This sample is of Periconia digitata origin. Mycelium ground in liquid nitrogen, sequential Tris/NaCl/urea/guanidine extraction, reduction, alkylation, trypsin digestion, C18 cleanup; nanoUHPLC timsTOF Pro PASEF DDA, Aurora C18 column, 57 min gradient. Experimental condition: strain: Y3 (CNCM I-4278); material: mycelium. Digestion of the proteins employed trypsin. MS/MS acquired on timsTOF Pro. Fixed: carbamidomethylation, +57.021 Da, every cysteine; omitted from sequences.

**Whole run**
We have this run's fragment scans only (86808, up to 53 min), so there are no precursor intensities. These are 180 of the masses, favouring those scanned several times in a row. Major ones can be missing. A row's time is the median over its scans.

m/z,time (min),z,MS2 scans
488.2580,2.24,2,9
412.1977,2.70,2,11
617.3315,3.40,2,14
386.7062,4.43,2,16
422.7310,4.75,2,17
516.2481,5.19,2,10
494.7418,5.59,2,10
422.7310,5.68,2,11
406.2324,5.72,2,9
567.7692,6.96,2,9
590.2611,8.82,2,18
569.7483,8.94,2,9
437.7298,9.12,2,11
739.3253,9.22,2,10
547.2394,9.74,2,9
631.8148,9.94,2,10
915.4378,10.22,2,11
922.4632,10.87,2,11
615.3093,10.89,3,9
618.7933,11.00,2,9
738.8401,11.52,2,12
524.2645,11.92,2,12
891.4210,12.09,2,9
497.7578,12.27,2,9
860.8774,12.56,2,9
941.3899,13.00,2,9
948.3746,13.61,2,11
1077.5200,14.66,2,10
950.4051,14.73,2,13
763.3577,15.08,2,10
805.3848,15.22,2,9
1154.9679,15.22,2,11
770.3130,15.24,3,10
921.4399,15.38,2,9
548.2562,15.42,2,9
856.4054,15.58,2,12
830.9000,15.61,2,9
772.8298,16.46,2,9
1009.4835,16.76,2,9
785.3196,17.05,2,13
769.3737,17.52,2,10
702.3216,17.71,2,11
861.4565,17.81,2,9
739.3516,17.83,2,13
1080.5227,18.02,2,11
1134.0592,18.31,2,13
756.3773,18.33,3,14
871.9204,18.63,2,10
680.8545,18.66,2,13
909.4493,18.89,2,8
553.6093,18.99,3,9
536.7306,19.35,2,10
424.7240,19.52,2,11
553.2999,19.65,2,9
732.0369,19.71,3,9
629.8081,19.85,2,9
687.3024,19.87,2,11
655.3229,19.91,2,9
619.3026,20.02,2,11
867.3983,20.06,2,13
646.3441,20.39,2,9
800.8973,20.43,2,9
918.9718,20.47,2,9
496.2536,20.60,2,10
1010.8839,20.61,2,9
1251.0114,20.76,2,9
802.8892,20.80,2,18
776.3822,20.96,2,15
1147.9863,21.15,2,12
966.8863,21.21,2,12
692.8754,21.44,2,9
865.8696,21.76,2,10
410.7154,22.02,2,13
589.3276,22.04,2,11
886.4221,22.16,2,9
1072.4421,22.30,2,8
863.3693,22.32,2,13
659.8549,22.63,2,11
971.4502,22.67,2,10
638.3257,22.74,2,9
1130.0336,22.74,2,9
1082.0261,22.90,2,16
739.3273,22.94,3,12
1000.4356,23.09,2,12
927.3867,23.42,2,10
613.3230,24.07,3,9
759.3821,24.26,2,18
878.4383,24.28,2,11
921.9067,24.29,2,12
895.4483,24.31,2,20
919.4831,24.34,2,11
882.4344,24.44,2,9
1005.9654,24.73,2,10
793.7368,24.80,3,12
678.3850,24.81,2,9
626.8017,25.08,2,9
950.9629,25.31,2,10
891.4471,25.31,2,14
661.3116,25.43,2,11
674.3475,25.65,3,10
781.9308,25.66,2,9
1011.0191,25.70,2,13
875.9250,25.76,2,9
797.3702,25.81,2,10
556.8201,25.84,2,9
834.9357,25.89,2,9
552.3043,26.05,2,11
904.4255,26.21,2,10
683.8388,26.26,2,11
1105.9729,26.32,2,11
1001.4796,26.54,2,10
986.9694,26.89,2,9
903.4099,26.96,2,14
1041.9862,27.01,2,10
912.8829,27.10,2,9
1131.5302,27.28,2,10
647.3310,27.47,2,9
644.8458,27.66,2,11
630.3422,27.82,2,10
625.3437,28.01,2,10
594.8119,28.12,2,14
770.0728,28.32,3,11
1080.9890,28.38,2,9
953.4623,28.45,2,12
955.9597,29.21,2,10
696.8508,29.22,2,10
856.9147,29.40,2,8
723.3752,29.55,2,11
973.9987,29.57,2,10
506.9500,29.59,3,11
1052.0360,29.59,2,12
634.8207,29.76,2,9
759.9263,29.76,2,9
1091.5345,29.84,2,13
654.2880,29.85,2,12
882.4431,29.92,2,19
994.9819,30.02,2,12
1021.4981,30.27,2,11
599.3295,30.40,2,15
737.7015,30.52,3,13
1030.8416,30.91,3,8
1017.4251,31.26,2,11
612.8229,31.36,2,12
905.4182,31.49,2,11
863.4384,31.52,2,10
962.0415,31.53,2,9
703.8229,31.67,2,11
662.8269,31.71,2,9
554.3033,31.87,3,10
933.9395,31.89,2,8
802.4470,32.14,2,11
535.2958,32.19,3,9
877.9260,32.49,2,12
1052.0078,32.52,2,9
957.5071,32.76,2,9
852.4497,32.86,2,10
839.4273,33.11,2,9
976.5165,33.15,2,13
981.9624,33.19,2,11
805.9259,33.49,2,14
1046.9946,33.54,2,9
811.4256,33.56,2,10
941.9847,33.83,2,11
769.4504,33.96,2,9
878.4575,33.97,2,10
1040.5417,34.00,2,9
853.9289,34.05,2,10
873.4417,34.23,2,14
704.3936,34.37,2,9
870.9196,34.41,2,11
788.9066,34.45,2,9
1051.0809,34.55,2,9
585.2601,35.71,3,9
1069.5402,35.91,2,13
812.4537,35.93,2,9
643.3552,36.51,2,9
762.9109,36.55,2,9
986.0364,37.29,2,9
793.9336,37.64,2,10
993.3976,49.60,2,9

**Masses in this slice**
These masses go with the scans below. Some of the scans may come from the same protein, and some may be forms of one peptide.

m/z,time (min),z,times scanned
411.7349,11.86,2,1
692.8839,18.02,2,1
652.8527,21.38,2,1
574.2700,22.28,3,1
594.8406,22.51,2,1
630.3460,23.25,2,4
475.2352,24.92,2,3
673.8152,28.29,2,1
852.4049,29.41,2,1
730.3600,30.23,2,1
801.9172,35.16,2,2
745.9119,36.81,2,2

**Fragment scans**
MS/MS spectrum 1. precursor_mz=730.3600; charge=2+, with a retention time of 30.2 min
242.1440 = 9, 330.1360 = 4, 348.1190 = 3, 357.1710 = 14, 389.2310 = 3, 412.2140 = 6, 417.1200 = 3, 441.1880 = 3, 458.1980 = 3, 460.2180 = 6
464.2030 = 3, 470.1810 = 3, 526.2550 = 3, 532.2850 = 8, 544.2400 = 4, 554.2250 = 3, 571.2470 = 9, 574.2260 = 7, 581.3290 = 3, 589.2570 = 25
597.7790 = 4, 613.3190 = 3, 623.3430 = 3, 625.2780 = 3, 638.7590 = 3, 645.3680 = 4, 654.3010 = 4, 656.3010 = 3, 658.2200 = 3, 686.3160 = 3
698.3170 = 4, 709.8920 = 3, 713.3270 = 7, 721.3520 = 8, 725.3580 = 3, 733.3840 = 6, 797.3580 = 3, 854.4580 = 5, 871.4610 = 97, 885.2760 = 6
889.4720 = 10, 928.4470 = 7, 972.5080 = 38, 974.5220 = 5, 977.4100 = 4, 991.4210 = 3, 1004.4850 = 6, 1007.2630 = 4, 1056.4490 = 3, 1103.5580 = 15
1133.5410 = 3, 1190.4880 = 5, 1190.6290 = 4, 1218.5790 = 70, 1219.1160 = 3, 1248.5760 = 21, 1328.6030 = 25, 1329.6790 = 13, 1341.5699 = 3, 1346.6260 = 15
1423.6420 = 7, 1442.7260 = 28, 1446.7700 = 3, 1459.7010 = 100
Putative peptide: IQDMTPELWQAK
Probability correct: 99%
Matched peaks: b2 = 242.1440, int. DMT = 348.1190, b3 = 357.1710, y4 = 532.2850, b5-H2O = 571.2470, b5 = 589.2570, y5 = 645.3680, b6 = 686.3160, p-H2O++ = 721.3520, int. PELWQA = 725.3580, b7-H2O = 797.3580, y7 = 871.4610, b8 = 928.4470, y8 = 972.5080, y9 = 1103.5580, y10 = 1218.5790, y11-H2O = 1328.6030, y11 = 1346.6260

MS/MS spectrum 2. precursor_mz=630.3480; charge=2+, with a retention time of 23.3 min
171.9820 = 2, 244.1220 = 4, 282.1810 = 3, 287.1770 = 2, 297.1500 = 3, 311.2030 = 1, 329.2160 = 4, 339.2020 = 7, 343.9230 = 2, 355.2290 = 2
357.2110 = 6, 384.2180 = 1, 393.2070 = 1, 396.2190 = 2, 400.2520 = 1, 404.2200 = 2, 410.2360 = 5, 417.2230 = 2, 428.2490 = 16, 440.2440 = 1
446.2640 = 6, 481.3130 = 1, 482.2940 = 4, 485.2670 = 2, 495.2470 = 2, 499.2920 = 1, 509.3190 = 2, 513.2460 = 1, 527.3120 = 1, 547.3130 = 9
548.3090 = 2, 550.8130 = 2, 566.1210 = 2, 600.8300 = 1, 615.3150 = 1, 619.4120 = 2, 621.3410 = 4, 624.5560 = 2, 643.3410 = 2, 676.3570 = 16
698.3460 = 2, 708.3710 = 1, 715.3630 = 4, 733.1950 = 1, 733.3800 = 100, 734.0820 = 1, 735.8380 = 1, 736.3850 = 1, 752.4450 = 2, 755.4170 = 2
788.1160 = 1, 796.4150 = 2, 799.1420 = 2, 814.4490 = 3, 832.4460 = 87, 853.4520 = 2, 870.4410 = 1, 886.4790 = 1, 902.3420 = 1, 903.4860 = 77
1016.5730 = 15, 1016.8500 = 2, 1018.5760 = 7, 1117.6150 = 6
Putative peptide: AATLAVGETALSR
Probability correct: 99%
Matched peaks: a4 = 329.2160, b4-H2O = 339.2020, b4 = 357.2110, a5 = 400.2520, b5-H2O = 410.2360, b5 = 428.2490, y4 = 446.2640, b6 = 527.3120, y5 = 547.3130, p-H2O++ = 621.3410, y6 = 676.3570, y7-H2O = 715.3630, y7 = 733.3800, b9-H2O = 796.4150, y8-H2O = 814.4490, y8 = 832.4460, y9 = 903.4860, y10 = 1016.5730, y11 = 1117.6150

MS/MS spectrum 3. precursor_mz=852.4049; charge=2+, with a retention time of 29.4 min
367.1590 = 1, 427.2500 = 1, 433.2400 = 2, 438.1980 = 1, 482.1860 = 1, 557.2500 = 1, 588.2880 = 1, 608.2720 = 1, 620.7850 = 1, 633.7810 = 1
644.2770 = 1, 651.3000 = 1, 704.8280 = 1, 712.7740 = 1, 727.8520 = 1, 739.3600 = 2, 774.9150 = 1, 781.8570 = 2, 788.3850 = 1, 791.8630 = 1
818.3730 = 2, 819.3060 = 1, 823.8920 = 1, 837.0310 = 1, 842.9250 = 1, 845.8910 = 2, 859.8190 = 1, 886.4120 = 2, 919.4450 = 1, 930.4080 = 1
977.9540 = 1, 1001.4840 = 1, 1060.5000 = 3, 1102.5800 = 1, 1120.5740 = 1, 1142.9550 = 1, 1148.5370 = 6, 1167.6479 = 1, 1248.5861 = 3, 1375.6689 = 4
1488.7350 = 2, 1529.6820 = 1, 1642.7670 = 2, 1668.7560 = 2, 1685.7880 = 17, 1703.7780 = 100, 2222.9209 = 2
Putative peptide: [Gln->pyro-Glu]-QSVSATSLETEFHER
Probability correct: 90%
Matched peaks: b4-H2O = 367.1590, b5-H2O = 438.1980, b6 = 557.2500, y4 = 588.2880, b7 = 644.2770, y11-H2O++ = 651.3000, b8-H2O = 739.3600, y6 = 818.3730, b9 = 886.4120, y7-NH3 = 930.4080, y8 = 1060.5000, y10 = 1248.5861, b14 = 1529.6820, p = 1703.7780

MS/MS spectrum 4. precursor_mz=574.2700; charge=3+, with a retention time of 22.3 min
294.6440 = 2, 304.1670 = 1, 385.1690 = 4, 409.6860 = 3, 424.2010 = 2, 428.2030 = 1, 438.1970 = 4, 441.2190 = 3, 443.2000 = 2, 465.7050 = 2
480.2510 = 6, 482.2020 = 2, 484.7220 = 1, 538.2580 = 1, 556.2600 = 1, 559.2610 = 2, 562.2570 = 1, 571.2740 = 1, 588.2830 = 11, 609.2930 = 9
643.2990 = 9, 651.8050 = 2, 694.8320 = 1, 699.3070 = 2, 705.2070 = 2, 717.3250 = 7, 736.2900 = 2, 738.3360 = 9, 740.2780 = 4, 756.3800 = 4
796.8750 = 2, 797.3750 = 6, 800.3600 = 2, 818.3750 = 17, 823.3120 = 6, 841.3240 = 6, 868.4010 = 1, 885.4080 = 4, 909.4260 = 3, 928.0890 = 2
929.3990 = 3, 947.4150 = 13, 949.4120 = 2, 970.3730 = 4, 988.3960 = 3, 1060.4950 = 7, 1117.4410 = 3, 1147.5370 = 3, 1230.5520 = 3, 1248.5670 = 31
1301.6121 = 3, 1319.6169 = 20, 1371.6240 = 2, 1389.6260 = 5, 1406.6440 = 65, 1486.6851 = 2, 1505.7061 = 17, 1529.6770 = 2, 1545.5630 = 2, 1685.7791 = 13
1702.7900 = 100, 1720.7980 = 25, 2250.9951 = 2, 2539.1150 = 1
Relative to scan 3, the neutral mass is about 16.99 Da heavier. The peaks in common include scan 3's y4, y6, y8 and y10.
Putative peptide: QSVSATSLETEFHER
Probability correct: 99%
Matched peaks: y4++ = 294.6440, y2 = 304.1670, b4-NH3 = 385.1690, y6++ = 409.6860, y3 = 441.2190, y7-NH3++ = 465.7050, b6-H2O = 556.2600, y4 = 588.2830, b7-H2O = 643.2990, y11-NH3++ = 651.8050, y12-H2O++ = 694.8320, y5-H2O = 699.3070, y5 = 717.3250, b8-H2O = 756.3800, y14++ = 796.8750, y6-H2O = 800.3600, y6 = 818.3750, b9-H2O = 885.4080, y7-H2O = 929.3990, y7 = 947.4150, y8 = 1060.4950, y9 = 1147.5370, y10-H2O = 1230.5520, y10 = 1248.5670, y11-H2O = 1301.6121, y11 = 1319.6169, y12-NH3 = 1389.6260, y12 = 1406.6440, y13 = 1505.7061, b14-NH3 = 1529.6770, p = 1720.7980

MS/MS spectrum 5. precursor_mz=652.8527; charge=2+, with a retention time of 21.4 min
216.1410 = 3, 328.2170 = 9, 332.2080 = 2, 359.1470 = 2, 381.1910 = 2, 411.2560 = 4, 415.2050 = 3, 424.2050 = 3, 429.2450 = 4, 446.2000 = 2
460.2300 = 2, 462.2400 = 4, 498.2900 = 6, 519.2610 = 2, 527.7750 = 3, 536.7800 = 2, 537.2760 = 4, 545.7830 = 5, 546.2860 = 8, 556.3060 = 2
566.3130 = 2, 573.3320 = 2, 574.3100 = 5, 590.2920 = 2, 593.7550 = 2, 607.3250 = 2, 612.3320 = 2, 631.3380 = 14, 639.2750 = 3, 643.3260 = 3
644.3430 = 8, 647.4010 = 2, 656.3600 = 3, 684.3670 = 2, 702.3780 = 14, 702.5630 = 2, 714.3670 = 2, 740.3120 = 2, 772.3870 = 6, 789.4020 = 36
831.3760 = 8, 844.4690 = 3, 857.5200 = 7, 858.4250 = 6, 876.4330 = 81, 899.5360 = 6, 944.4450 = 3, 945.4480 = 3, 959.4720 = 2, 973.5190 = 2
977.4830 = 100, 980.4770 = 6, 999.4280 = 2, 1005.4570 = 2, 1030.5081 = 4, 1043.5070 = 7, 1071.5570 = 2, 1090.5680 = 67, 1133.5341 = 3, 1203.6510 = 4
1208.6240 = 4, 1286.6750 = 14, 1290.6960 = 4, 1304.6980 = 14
Putative peptide: TLLTSSAGLENAK
Probability correct: 99%
Matched peaks: b3 = 328.2170, b4-H2O = 411.2560, b5-H2O = 498.2900, y11-H2O++ = 536.7800, y11-NH3++ = 537.2760, y11++ = 545.7830, y5-H2O = 556.3060, y5 = 574.3100, y6 = 631.3380, p-NH3++ = 644.3430, b7-H2O = 656.3600, y7-H2O = 684.3670, y7 = 702.3780, y8-NH3 = 772.3870, y8 = 789.4020, b9 = 844.4690, y9-H2O = 858.4250, y9 = 876.4330, y10-H2O = 959.4720, b10 = 973.5190, y10 = 977.4830, y11 = 1090.5680, y12 = 1203.6510, p = 1304.6980

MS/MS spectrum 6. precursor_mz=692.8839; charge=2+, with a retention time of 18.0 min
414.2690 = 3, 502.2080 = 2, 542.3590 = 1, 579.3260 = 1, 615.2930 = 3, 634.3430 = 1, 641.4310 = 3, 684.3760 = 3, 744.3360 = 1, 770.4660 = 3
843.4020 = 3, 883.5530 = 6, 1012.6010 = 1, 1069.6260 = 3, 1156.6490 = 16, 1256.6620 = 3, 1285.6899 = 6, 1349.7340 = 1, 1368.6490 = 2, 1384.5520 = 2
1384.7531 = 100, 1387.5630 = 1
Putative peptide: VESGELEVKPLGK
Probability correct: 99%
Matched peaks: y4 = 414.2690, b5 = 502.2080, y5 = 542.3590, b6 = 615.2930, y12-H2O++ = 634.3430, y6 = 641.4310, p-NH3++ = 684.3760, b7 = 744.3360, y7 = 770.4660, b8 = 843.4020, y8 = 883.5530, y9 = 1012.6010, y10 = 1069.6260, y11 = 1156.6490, y12 = 1285.6899, p = 1384.7531

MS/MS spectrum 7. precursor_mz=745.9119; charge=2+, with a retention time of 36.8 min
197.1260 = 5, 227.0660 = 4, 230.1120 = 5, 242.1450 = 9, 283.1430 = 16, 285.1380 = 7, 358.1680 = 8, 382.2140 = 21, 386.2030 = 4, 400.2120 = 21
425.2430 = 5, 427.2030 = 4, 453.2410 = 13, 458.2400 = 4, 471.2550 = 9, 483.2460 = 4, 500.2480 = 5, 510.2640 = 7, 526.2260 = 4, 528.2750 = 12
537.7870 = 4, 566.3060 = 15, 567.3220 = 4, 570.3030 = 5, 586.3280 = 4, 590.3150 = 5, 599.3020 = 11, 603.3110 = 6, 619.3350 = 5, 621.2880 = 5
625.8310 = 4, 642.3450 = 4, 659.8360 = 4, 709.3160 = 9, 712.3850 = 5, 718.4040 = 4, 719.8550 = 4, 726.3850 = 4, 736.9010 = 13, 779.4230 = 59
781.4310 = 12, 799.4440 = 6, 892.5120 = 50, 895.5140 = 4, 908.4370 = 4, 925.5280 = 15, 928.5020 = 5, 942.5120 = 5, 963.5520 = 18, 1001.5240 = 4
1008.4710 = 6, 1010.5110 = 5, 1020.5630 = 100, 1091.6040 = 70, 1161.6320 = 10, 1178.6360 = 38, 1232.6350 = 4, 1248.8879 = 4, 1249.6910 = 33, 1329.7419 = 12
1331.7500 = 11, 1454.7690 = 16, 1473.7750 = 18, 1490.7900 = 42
Putative peptide: AAVASAGALNVFLMR
Probability correct: 99%
Matched peaks: int. ASA = 230.1120, b5-H2O = 382.2140, b5 = 400.2120, b6-H2O = 453.2410, b6 = 471.2550, b7-H2O = 510.2640, b7 = 528.2750, y10-NH3++ = 537.7870, y4 = 566.3060, b9 = 712.3850, p-H2O++ = 736.9010, y6 = 779.4230, y7 = 892.5120, b11 = 925.5280, y8 = 963.5520, y9 = 1020.5630, y10 = 1091.6040, y11 = 1178.6360, y12-NH3 = 1232.6350, y12 = 1249.6910

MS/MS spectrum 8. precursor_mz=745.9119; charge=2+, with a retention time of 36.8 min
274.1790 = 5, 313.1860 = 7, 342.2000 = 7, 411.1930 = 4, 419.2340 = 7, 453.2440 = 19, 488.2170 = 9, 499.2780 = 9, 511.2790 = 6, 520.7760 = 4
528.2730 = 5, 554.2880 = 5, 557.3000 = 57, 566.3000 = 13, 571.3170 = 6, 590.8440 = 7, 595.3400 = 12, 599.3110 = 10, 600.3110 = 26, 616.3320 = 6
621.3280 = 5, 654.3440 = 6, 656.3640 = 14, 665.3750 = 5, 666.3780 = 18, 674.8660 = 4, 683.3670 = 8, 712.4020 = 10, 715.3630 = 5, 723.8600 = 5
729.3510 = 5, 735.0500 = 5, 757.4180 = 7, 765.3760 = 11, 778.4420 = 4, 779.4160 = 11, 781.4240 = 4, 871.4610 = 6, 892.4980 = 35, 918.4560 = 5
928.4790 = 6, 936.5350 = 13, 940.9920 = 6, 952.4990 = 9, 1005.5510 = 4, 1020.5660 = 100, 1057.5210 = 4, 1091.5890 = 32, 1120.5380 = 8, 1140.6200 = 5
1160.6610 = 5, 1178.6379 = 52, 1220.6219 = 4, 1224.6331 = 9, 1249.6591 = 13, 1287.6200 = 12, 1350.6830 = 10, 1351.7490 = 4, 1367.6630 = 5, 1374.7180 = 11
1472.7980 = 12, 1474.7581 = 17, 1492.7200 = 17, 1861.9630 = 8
The same precursor as scan 7 and at about the same time. Shared peaks include that scan's b7, b9, y4, y6, y7, y9, y10 and y11.
Putative peptide: AAVASAGALNVFLMR
Probability correct: 99%
Matched peaks: b4 = 313.1860, y3 = 419.2340, b6-H2O = 453.2440, b7 = 528.2730, y4 = 566.3000, a8 = 571.3170, b8 = 599.3110, y12-H2O++ = 616.3320, y5 = 665.3750, y13++ = 674.8660, b9 = 712.4020, y6 = 779.4160, y7 = 892.4980, y9 = 1020.5660, y10 = 1091.5890, y11 = 1178.6379, y12 = 1249.6591

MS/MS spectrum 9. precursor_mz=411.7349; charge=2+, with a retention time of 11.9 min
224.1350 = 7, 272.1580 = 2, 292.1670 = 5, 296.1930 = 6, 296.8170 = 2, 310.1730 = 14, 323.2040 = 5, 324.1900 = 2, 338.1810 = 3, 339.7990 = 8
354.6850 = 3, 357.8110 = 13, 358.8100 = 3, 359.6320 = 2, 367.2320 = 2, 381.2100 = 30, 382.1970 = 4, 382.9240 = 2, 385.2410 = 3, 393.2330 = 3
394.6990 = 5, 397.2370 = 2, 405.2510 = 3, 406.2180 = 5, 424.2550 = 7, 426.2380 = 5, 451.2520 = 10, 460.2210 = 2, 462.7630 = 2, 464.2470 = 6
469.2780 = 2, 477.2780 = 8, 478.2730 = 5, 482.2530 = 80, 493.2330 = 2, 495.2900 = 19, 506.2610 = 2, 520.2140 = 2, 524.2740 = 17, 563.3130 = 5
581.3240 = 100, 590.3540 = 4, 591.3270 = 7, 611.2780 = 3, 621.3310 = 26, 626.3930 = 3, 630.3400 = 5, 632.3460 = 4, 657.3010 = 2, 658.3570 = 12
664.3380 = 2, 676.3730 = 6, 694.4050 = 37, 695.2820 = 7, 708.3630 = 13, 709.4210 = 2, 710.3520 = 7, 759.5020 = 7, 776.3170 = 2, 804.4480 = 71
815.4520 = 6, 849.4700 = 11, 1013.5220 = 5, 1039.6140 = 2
Putative peptide: QLVTAYK
Probability correct: 99%
Matched peaks: b2-H2O = 224.1350, int. VTA = 272.1580, y2 = 310.1730, b3-H2O = 323.2040, b3-NH3 = 324.1900, y3 = 381.2100, int. LVTA = 385.2410, b4-H2O = 424.2550, y4-H2O = 464.2470, y4 = 482.2530, b5-H2O = 495.2900, y5-H2O = 563.3130, y5 = 581.3240, b6-H2O = 658.3570, y6 = 694.4050

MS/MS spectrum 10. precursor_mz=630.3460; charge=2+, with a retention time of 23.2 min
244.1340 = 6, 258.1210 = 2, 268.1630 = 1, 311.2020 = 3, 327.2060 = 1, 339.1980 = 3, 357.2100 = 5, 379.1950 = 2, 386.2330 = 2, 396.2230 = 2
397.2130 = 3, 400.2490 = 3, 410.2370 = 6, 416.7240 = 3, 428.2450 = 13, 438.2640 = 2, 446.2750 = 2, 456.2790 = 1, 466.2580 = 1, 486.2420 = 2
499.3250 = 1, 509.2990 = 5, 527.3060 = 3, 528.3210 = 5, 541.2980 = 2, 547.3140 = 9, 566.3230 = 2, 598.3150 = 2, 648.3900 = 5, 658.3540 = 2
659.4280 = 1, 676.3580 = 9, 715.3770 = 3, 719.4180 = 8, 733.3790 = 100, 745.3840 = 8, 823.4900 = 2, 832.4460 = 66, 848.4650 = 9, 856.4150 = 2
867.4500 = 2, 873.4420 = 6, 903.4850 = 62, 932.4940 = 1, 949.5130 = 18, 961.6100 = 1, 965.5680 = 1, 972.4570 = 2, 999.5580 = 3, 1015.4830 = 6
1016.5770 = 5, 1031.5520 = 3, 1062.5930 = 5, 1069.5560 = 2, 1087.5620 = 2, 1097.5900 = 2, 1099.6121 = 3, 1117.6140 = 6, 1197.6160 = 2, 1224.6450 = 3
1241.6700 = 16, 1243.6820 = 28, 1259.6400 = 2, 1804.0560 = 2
Same precursor as scan 2 and at about the same time. Recurring here: scan 2's y4, y5, y6, y7, y8, y9, y10 and y11.
Putative peptide: AATLAVGETALSR
Probability correct: 99%
Matched peaks: y2-H2O = 244.1340, b4-H2O = 339.1980, b4 = 357.2100, b5-H2O = 410.2370, y8++ = 416.7240, b5 = 428.2450, y4 = 446.2750, b6-H2O = 509.2990, b6 = 527.3060, y5 = 547.3140, b7-H2O = 566.3230, y6-H2O = 658.3540, y6 = 676.3580, y7-H2O = 715.3770, y7 = 733.3790, y8 = 832.4460, b10-H2O = 867.4500, y9 = 903.4850, y10-NH3 = 999.5580, y10 = 1016.5770, y11-H2O = 1099.6121, y11 = 1117.6140

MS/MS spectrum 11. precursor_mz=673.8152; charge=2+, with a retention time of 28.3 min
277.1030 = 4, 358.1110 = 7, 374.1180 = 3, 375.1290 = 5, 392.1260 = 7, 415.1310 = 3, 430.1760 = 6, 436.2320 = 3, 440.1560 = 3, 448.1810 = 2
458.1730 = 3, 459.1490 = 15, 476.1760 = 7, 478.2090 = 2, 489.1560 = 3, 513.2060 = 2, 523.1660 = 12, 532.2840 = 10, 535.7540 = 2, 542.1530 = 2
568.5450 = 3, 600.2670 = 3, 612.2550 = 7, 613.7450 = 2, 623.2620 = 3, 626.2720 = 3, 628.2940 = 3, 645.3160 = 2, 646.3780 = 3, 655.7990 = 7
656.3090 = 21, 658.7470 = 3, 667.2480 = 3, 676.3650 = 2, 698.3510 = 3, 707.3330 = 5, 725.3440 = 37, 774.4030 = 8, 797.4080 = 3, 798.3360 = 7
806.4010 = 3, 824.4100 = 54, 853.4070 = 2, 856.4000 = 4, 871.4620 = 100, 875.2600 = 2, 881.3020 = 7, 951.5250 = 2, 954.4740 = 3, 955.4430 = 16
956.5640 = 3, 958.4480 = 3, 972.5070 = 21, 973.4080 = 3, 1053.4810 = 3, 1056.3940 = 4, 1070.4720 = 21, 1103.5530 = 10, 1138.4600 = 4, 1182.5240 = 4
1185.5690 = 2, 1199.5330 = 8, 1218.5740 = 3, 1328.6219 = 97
Against scan 1, this peptide measures about 113.09 Da lighter. The peaks in common include scan 1's y4, y7, y8, y9 and y10. Moved by the same mass: scan 1's b5 to 476.1760 (b4 here).
Putative peptide: QDMTPELWQAK
Probability correct: 99%
Matched peaks: b3 = 375.1290, y7++ = 436.2320, a4 = 448.1810, b4-H2O = 458.1730, b4-NH3 = 459.1490, b4 = 476.1760, y4 = 532.2840, y6 = 774.4030, b7-NH3 = 798.3360, y7 = 871.4620, y8 = 972.5070, y9 = 1103.5530, b10-H2O = 1182.5240, y10 = 1218.5740

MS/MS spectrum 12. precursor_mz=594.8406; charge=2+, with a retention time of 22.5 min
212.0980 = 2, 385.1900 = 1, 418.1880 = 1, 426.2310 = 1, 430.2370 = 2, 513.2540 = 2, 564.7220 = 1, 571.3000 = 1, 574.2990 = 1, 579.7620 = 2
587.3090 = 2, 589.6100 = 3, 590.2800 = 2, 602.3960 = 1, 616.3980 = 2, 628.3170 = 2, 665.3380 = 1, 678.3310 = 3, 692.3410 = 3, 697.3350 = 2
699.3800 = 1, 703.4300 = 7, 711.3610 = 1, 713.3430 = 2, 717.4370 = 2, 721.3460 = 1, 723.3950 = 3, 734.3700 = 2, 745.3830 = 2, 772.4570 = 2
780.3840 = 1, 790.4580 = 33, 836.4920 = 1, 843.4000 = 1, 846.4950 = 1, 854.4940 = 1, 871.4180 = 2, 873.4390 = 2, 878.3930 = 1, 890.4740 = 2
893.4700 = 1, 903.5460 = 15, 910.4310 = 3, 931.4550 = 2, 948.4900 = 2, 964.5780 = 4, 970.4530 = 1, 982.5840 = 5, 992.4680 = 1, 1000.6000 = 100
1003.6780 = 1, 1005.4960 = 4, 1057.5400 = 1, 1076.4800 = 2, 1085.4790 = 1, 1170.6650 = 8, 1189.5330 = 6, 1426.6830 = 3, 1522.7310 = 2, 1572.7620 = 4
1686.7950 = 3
Putative peptide: STPLSTQTIIK
Probability correct: 99%
Matched peaks: int. STQT = 418.1880, b6 = 587.3090, y5 = 602.3960, y6 = 703.4300, y7-H2O = 772.4570, y7 = 790.4580, y8 = 903.5460, y9-H2O = 982.5840, y9 = 1000.6000

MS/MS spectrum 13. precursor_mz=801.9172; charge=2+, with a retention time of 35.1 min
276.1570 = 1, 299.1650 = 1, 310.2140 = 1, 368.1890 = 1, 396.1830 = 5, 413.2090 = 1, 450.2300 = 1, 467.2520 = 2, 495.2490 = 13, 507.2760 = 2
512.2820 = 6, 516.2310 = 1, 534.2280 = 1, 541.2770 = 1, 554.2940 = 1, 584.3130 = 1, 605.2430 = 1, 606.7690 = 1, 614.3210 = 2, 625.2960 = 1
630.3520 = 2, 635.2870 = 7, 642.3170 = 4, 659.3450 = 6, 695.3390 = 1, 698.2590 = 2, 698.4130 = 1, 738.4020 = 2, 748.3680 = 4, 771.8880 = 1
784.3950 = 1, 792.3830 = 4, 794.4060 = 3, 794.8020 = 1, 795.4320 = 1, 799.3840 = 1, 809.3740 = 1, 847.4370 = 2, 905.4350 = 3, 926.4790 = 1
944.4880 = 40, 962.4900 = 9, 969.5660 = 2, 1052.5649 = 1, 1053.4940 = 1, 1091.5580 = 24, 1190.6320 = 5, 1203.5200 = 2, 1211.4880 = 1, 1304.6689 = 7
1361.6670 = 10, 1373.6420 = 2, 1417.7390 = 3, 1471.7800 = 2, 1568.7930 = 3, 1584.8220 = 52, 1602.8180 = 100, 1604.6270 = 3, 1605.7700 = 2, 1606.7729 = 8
Putative peptide: QGINVFPVLTEEEK
Probability correct: 99%
Matched peaks: y2 = 276.1570, int. PVL = 310.2140, b4-NH3 = 396.1830, b4 = 413.2090, b5-NH3 = 495.2490, b5 = 512.2820, y4-H2O = 516.2310, y5 = 635.2870, b6-NH3 = 642.3170, b6 = 659.3450, y6 = 748.3680, y7 = 847.4370, y8-H2O = 926.4790, y8 = 944.4880, b10-NH3 = 1052.5649, y9 = 1091.5580, y10 = 1190.6320, y11 = 1304.6689, y12 = 1417.7390

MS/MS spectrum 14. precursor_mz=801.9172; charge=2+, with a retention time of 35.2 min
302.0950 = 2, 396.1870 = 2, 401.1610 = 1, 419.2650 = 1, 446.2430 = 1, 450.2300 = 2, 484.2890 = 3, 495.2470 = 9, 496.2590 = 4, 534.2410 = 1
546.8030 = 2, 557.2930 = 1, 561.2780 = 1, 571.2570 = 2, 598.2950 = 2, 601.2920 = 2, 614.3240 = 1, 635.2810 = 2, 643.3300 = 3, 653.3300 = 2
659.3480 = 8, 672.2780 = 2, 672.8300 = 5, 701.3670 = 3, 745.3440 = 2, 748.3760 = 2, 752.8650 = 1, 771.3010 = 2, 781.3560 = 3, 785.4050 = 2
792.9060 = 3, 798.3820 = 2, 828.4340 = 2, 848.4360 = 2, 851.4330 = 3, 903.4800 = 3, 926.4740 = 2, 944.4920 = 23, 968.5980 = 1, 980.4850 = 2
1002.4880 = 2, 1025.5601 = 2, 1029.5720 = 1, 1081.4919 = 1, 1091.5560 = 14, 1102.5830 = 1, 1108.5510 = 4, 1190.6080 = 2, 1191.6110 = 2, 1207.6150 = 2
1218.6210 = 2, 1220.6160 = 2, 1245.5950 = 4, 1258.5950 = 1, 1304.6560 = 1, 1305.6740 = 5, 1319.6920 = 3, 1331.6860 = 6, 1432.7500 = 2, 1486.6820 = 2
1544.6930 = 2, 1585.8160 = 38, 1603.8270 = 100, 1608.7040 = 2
Same precursor as scan 13 and at about the same time. Recurring here: that scan's b6, y5, y6, y8, y9, y10 and y11.
Putative peptide: QGINVFPVLTEEEK
Probability correct: 99%
Matched peaks: b4-NH3 = 396.1870, b5-NH3 = 495.2470, y4 = 534.2410, y5 = 635.2810, b6 = 659.3480, y6 = 748.3760, p-H2O++ = 792.9060, y8-H2O = 926.4740, y8 = 944.4920, y9 = 1091.5560, y10 = 1190.6080, y10 isotope = 1191.6110, y11 = 1304.6560

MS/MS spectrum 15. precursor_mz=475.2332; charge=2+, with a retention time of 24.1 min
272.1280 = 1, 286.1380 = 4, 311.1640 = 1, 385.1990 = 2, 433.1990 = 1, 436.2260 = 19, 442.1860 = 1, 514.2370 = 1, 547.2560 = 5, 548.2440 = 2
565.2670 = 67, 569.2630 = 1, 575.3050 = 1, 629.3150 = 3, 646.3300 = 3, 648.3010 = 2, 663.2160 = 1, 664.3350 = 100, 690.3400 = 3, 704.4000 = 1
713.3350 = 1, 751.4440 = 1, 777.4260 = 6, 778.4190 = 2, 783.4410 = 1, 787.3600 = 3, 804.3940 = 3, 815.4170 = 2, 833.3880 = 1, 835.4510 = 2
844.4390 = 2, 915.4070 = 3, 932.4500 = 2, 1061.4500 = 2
Putative peptide: DGLVEFNR
Probability correct: 99%
Matched peaks: b3 = 286.1380, y3 = 436.2260, y4-H2O = 547.2560, y4-NH3 = 548.2440, y4 = 565.2670, y5-H2O = 646.3300, y5 = 664.3350

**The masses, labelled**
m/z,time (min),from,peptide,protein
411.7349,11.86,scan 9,QLVTAYK,Sidoreflexin (A0A9W4UI08)
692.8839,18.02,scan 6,VESGELEVKPLGK,Sidoreflexin (A0A9W4UI08)
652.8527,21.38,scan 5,TLLTSSAGLENAK,Sidoreflexin (A0A9W4UI08)
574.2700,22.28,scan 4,QSVSATSLETEFHER,Sidoreflexin (A0A9W4UI08)
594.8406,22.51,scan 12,STPLSTQTIIK,Sidoreflexin (A0A9W4UI08)
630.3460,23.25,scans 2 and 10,AATLAVGETALSR,Sidoreflexin (A0A9W4UI08)
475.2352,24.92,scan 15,DGLVEFNR,Sidoreflexin (A0A9W4UI08)
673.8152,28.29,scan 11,QDMTPELWQAK,Sidoreflexin (A0A9W4UI08)
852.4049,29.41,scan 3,[Gln->pyro-Glu]-QSVSATSLETEFHER,Sidoreflexin (A0A9W4UI08)
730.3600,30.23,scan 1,IQDMTPELWQAK,Sidoreflexin (A0A9W4UI08)
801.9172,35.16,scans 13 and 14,QGINVFPVLTEEEK,Sidoreflexin (A0A9W4UI08)
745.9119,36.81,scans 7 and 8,AAVASAGALNVFLMR,Sidoreflexin (A0A9W4UI08)

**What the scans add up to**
- Scans 1, 2, 3, 4, 5, 6, 7, 8, 9, 10, 11, 12, 13, 14 and 15: 11 peptides of Sidoreflexin (PDIGIT_LOCUS9453, A0A9W4UI08). These scans cover residues 36-55, 59-70, 137-147, 188-202, 208-221, 224-236, 240-252, 310-324 and 328-335 of its 337 residues.